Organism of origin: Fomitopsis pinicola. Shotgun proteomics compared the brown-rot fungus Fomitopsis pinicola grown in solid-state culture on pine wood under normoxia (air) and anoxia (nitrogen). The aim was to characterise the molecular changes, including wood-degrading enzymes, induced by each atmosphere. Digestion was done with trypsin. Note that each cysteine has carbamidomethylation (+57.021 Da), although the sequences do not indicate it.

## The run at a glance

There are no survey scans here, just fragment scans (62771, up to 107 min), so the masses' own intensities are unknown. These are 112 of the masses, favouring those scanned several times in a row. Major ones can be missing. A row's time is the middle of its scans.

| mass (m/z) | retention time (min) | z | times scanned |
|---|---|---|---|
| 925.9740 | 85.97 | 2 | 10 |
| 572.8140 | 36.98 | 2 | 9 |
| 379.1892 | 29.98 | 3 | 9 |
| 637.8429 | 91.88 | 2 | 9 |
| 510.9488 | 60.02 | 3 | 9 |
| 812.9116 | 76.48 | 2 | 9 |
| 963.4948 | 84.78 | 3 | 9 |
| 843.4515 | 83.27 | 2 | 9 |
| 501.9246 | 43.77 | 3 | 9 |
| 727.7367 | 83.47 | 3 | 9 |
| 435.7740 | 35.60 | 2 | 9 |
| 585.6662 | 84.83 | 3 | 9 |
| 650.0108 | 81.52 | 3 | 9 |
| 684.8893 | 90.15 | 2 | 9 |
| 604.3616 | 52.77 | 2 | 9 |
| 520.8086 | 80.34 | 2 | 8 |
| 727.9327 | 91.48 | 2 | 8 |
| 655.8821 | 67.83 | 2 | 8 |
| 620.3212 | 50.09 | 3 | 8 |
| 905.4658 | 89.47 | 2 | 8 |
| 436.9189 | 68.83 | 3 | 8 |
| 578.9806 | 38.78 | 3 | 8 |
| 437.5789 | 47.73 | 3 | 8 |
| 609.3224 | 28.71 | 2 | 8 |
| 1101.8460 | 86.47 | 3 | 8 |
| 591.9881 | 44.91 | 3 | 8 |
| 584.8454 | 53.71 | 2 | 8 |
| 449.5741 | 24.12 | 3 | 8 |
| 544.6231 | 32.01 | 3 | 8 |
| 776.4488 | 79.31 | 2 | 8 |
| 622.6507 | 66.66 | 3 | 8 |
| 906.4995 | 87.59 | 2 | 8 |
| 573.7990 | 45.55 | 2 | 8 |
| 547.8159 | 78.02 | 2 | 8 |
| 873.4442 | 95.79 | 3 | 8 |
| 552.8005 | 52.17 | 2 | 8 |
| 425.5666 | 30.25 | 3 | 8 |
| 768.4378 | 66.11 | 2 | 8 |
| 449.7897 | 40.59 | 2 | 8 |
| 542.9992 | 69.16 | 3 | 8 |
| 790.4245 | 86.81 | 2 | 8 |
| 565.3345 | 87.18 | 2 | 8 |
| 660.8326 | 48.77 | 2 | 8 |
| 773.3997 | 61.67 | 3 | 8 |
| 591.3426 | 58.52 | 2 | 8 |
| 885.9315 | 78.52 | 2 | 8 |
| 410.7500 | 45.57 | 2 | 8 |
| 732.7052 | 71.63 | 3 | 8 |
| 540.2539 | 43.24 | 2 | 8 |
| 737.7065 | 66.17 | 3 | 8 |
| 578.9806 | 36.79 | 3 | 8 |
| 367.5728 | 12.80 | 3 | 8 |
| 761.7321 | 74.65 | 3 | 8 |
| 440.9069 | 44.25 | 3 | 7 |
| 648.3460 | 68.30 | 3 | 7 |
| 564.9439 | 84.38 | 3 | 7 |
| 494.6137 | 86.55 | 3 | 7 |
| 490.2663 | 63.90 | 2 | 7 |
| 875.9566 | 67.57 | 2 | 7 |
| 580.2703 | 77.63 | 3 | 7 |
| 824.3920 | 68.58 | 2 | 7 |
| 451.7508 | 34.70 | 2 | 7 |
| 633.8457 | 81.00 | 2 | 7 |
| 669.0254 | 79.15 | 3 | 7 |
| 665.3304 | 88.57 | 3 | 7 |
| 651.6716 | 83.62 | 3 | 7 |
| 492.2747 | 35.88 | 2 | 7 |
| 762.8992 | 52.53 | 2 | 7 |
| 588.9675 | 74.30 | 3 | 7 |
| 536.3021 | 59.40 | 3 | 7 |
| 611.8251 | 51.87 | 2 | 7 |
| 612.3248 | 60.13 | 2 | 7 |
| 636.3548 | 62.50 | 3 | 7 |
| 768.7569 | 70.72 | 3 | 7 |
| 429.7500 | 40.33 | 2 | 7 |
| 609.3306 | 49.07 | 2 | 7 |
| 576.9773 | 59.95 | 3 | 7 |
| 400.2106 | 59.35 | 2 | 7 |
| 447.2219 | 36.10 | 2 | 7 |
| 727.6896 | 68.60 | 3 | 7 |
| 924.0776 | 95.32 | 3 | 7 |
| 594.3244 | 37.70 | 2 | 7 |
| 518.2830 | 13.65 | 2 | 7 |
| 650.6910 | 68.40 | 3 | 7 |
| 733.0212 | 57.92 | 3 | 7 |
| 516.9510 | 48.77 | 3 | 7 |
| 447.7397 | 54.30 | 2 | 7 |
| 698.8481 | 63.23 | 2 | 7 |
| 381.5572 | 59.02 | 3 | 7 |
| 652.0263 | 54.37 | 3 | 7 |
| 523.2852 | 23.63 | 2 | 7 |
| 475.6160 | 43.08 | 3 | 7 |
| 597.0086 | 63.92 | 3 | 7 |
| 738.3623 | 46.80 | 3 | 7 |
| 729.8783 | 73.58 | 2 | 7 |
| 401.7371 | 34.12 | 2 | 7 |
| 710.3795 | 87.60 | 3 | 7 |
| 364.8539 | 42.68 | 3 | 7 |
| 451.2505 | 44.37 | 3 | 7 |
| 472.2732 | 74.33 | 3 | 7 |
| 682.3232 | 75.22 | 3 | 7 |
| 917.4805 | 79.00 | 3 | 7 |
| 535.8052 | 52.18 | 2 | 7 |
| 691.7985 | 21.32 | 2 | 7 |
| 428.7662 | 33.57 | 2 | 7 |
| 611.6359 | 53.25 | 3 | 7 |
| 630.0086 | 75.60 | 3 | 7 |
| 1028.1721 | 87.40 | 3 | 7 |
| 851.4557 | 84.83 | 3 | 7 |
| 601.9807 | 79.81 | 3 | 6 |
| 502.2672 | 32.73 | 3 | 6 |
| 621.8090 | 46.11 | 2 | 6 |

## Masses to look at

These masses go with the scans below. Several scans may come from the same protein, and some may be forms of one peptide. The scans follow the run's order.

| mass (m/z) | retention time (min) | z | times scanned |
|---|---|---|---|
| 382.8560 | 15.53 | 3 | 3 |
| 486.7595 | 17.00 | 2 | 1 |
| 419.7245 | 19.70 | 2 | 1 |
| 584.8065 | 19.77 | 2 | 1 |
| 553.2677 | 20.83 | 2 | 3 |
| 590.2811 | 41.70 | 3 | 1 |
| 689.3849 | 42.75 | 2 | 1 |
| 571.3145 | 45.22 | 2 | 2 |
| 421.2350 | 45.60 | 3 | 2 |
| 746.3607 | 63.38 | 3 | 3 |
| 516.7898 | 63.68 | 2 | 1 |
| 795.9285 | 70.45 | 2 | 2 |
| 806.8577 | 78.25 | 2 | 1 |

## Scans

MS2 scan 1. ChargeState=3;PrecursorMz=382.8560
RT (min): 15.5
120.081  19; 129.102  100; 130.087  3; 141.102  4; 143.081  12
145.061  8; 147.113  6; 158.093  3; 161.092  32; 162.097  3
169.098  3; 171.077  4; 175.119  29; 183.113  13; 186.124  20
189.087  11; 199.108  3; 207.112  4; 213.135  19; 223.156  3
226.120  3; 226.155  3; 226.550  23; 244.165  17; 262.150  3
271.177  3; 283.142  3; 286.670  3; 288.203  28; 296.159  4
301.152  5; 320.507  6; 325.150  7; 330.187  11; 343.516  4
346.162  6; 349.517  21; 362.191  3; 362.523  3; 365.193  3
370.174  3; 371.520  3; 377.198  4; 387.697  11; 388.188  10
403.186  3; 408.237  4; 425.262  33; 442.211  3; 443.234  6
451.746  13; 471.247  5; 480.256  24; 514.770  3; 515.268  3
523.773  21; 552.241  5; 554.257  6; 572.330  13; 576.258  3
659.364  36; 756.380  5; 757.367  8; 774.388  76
Explained peaks:
175.119  y1+
262.150  y2+
554.257  y4+
346.162  y5++
403.186  y6++
158.093  y1-NH3+
370.174  b6-NH3++
Peptide: EVLNHYESR
Match confidence: 0.90
Source protein: Uncharacterized protein (FOMPIDRAFT_1132135, S8DQM1, Fomitopsis schrenkii)
Likely also present: TSGKDSFHLR [z=3] - b2+ 189.087, y2+ 288.203, y3+ 425.262, y4+ 572.330, b6+ 576.258, y5+ 659.364, y6+ 774.388

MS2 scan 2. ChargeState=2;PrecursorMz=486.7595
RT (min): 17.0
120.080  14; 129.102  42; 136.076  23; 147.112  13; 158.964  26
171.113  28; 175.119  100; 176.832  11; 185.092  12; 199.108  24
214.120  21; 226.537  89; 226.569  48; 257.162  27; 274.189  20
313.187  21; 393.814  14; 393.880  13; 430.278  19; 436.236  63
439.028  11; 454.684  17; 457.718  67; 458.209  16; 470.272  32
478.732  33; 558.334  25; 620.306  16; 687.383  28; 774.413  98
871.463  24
Explained peaks:
175.119  y1+
430.278  y4+
558.334  y5+
687.383  y6+
774.413  y7+
871.463  y8+
436.236  y8++
199.108  b2+
171.113  a2+
185.092  internal-PS
Peptide: TPSEQAALR
Match confidence: 0.99
Source protein: Uncharacterized protein (FOMPIDRAFT_1132135, S8DQM1, Fomitopsis schrenkii)

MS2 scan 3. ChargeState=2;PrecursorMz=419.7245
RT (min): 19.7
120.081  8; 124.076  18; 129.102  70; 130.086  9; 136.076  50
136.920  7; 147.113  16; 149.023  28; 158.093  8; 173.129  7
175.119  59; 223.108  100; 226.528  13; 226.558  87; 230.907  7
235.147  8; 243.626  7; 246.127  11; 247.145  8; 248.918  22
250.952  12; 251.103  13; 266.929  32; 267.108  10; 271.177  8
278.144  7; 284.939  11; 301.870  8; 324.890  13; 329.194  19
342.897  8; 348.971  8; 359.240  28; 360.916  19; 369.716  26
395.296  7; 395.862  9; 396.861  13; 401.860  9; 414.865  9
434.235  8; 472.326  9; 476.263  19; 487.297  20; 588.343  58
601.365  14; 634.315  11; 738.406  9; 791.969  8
Explained peaks:
175.119  y1+
359.240  y3+
487.297  y4+
588.343  y5+
251.103  b2+
158.093  y1-NH3+
271.177  y2-NH3+
223.108  a2+
136.076  Y immonium
Peptide: SYTQALR
Match confidence: 0.60
Alternatives: another sequence or form, probability 0.40
Source protein: Uncharacterized protein (FOMPIDRAFT_1132135, S8DQM1, Fomitopsis schrenkii), if the peptide is right

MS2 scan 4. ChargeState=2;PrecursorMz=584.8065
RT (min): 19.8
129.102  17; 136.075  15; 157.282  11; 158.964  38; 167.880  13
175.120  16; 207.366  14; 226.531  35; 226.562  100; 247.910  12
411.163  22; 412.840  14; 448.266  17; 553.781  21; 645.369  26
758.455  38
Explained peaks:
175.120  y1+
645.369  y5+
758.455  y6+
448.266  y7++
411.163  b4+
Peptide: DSAHLQTQLR
Match confidence: 0.90
Source protein: Uncharacterized protein (FOMPIDRAFT_1132135, S8DQM1, Fomitopsis schrenkii)

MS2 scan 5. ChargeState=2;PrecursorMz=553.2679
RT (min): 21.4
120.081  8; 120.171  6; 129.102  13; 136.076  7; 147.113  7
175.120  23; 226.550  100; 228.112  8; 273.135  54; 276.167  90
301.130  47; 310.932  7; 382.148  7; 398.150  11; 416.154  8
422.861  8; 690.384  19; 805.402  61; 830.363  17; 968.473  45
Explained peaks:
175.120  y1+
276.167  y2+
690.384  y6+
805.402  y7+
968.473  y8+
301.130  b2+
416.154  b3+
830.363  b7+
398.150  b3-H2O+
273.135  a2+
136.076  Y immonium
Peptide: HYDSLVDTR
Match confidence: 0.99
Source protein: Uncharacterized protein (FOMPIDRAFT_1132135, S8DQM1, Fomitopsis schrenkii)

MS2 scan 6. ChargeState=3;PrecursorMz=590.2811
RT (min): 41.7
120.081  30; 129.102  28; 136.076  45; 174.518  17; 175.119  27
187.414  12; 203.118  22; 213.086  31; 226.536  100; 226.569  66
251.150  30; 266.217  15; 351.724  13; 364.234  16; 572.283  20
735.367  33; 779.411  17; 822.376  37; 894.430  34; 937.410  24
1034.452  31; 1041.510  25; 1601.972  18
Explained peaks:
175.119  y1+
572.283  y4+
822.376  y6+
937.410  y7+
1034.452  y8+
251.150  b2+
364.234  b3+
136.076  Y immonium
Peptide: HLIEQNPDSYAYYR
Match confidence: 0.99
Source protein: Uncharacterized protein (FOMPIDRAFT_1132135, S8DQM1, Fomitopsis schrenkii)

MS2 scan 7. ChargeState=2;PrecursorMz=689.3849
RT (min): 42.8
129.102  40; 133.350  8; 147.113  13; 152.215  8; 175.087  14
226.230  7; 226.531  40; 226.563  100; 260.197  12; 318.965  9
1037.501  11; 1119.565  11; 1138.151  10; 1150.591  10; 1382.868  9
Explained peaks:
147.113  y1+
260.197  y2+
1037.501  y8+
1150.591  y9+
129.102  y1-H2O+
Peptide: KVLEQYEEVLK
Match confidence: 0.90
Source protein: Uncharacterized protein (FOMPIDRAFT_1132135, S8DQM1, Fomitopsis schrenkii)

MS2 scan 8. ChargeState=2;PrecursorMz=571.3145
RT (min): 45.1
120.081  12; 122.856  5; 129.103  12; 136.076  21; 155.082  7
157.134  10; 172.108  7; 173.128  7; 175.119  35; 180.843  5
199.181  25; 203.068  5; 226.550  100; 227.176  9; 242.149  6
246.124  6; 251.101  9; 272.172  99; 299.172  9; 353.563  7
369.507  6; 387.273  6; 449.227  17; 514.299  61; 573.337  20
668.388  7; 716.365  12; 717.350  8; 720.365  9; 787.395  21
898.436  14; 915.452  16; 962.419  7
Explained peaks:
175.119  y1+
514.299  y4+
787.395  y7+
915.452  y8+
227.176  b2+
449.227  y8-H2O++
199.181  a2+
Peptide: LLQASDPLER
Match confidence: 0.99
Source protein: Uncharacterized protein (FOMPIDRAFT_1132135, S8DQM1, Fomitopsis schrenkii)

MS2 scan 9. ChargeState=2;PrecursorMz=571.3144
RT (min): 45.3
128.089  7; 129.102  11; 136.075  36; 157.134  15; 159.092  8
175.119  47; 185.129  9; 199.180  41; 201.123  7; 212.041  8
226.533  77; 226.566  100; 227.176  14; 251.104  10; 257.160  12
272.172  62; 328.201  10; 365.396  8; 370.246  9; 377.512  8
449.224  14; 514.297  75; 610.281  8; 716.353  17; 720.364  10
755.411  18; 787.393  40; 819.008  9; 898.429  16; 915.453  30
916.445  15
The same precursor as scan 8 and at about the same time. Shared peaks include that scan's b2+, y1+, y4+, y7+ and y8+.
Explained peaks:
175.119  y1+
514.297  y4+
716.353  y6+
787.393  y7+
915.453  y8+
227.176  b2+
898.429  y8-NH3+
449.224  y8-H2O++
199.180  a2+
Peptide: LLQASDPLER
Match confidence: 0.99
Source protein: Uncharacterized protein (FOMPIDRAFT_1132135, S8DQM1, Fomitopsis schrenkii)

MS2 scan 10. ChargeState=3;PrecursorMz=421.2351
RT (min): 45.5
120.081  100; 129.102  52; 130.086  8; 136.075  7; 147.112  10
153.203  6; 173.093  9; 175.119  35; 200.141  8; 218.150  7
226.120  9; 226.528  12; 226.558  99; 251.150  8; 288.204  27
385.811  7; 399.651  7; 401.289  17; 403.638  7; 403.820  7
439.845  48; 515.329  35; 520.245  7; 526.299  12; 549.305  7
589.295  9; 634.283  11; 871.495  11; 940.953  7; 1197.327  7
Explained peaks:
175.119  y1+
288.204  y2+
401.289  y3+
515.329  y4+
871.495  y7+
520.245  b4+
634.283  b5+
549.305  y9-NH3++
120.081  F immonium
Peptide: FDKENLNILR
Match confidence: 0.99
Source protein: Uncharacterized protein (FOMPIDRAFT_1132135, S8DQM1, Fomitopsis schrenkii)

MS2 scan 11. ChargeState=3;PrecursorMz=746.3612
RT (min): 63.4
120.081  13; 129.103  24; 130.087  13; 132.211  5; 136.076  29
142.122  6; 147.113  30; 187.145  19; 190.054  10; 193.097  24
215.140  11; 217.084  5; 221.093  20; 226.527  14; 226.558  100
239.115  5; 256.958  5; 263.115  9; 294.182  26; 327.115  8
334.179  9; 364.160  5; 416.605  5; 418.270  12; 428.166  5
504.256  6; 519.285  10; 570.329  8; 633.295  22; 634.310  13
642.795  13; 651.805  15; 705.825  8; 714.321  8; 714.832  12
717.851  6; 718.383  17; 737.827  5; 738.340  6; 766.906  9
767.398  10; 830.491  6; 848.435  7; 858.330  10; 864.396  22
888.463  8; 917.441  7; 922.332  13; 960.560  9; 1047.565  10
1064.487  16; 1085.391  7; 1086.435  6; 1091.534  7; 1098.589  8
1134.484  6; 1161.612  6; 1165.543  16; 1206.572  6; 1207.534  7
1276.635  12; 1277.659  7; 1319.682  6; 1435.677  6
Explained peaks:
147.113  y1+
519.285  y4+
634.310  y5+
864.396  y7+
1091.534  y9+
1206.572  y10+
717.851  y12++
221.093  b2+
334.179  b3+
633.295  b6+
129.103  y1-H2O+
130.087  y1-NH3+
651.805  y11-NH3++
193.097  a2+
136.076  Y immonium
Peptide: GYLANNGIDLDNITEDTRDK
Match confidence: 0.99
Source protein: Uncharacterized protein (FOMPIDRAFT_1132135, S8DQM1, Fomitopsis schrenkii)

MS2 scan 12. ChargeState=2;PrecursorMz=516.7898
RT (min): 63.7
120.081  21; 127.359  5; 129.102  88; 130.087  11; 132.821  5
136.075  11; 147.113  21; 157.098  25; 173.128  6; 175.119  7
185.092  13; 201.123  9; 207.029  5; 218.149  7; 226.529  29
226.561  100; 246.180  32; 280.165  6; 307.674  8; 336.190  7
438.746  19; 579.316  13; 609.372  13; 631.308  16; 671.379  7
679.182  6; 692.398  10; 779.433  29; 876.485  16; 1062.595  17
Explained peaks:
147.113  y1+
246.180  y2+
579.316  y5+
692.398  y6+
779.433  y7+
876.485  y8+
438.746  y8++
157.098  b2+
130.087  y1-NH3+
129.102  a2+
173.128  internal-SL-CO
185.092  internal-PS
201.123  internal-SL
631.308  internal-PSLFAD
120.081  F immonium
Peptide: GVPSLFADVK
Match confidence: 0.99
Source protein: Uncharacterized protein (FOMPIDRAFT_1132135, S8DQM1, Fomitopsis schrenkii)

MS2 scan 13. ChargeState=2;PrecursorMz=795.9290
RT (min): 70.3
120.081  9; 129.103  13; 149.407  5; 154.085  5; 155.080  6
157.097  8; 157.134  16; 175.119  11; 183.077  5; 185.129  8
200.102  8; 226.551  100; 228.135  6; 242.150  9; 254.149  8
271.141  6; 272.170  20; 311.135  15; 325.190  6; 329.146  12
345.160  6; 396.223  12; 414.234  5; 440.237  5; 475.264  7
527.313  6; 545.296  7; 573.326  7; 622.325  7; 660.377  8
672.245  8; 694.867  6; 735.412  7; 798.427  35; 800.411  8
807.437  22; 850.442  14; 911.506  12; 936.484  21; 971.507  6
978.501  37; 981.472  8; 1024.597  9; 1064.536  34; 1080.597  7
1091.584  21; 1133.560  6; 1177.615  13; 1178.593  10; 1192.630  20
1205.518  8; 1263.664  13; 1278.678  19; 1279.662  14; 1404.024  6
Explained peaks:
175.119  y1+
272.170  y2+
573.326  y5+
660.377  y6+
807.437  y7+
936.484  y8+
1064.536  y9+
1177.615  y10+
1278.678  y11+
185.129  b2+
414.234  b4+
527.313  b5+
694.867  y12-H2O++
396.223  b4-H2O+
157.134  a2+
120.081  F immonium
Peptide: ALQTLQEFSSTIPR
Match confidence: 0.99
Source protein: Uncharacterized protein (FOMPIDRAFT_1132135, S8DQM1, Fomitopsis schrenkii)
Likely also present: EAQATLQDIFATQR [z=2] - b3+ 329.146, y4+ 475.264, y6+ 735.412, y7+ 850.442, y8+ 978.501, y9+ 1091.584, y10+ 1192.630, y11+ 1263.664

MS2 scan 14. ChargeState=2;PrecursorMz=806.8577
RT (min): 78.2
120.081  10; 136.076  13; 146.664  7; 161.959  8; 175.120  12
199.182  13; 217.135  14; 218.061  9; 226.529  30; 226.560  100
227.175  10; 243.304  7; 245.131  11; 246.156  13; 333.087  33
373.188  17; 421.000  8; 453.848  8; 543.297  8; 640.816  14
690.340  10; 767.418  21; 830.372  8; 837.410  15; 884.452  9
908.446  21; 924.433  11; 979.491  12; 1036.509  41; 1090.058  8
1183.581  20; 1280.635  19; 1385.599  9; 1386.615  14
Explained peaks:
175.120  y1+
246.156  y2+
690.340  y6+
837.410  y7+
908.446  y8+
979.491  y9+
1036.509  y10+
1183.581  y11+
1280.635  y12+
640.816  y12++
218.061  b2+
333.087  b3+
217.135  internal-PF-CO
245.131  internal-PF
373.188  internal-PFGA
120.081  F immonium
Peptide: CGDPFGAAFSLDEAR
Match confidence: 0.99
Source protein: Uncharacterized protein (FOMPIDRAFT_1132135, S8DQM1, Fomitopsis schrenkii)

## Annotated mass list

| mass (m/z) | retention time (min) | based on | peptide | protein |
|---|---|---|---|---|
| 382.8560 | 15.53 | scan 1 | EVLNHYESR | Uncharacterized protein (S8DQM1) |
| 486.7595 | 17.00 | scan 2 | TPSEQAALR | Uncharacterized protein (S8DQM1) |
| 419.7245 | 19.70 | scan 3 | SYTQALR (uncertain) | Uncharacterized protein (S8DQM1), if the peptide is right |
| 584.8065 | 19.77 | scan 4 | DSAHLQTQLR | Uncharacterized protein (S8DQM1) |
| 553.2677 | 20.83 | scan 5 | HYDSLVDTR | Uncharacterized protein (S8DQM1) |
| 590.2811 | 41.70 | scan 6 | HLIEQNPDSYAYYR | Uncharacterized protein (S8DQM1) |
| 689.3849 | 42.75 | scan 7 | KVLEQYEEVLK | Uncharacterized protein (S8DQM1) |
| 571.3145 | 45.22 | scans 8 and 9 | LLQASDPLER | Uncharacterized protein (S8DQM1) |
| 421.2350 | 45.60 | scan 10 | FDKENLNILR | Uncharacterized protein (S8DQM1) |
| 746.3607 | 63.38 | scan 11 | GYLANNGIDLDNITEDTRDK | Uncharacterized protein (S8DQM1) |
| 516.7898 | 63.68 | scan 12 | GVPSLFADVK | Uncharacterized protein (S8DQM1) |
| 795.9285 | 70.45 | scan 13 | ALQTLQEFSSTIPR | Uncharacterized protein (S8DQM1) |
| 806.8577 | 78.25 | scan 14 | CGDPFGAAFSLDEAR | Uncharacterized protein (S8DQM1) |

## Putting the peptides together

- Scans 1, 2, 4, 5, 6, 7, 8, 9, 10, 11, 12, 13 and 14: 12 peptides of Uncharacterized protein (FOMPIDRAFT_1132135, S8DQM1, Fomitopsis schrenkii). These scans cover residues 19-27, 110-138, 170-180, 250-297, 340-349, 431-445, 644-653 and 833-841 of its 861 residues. Scan 3 may belong here too.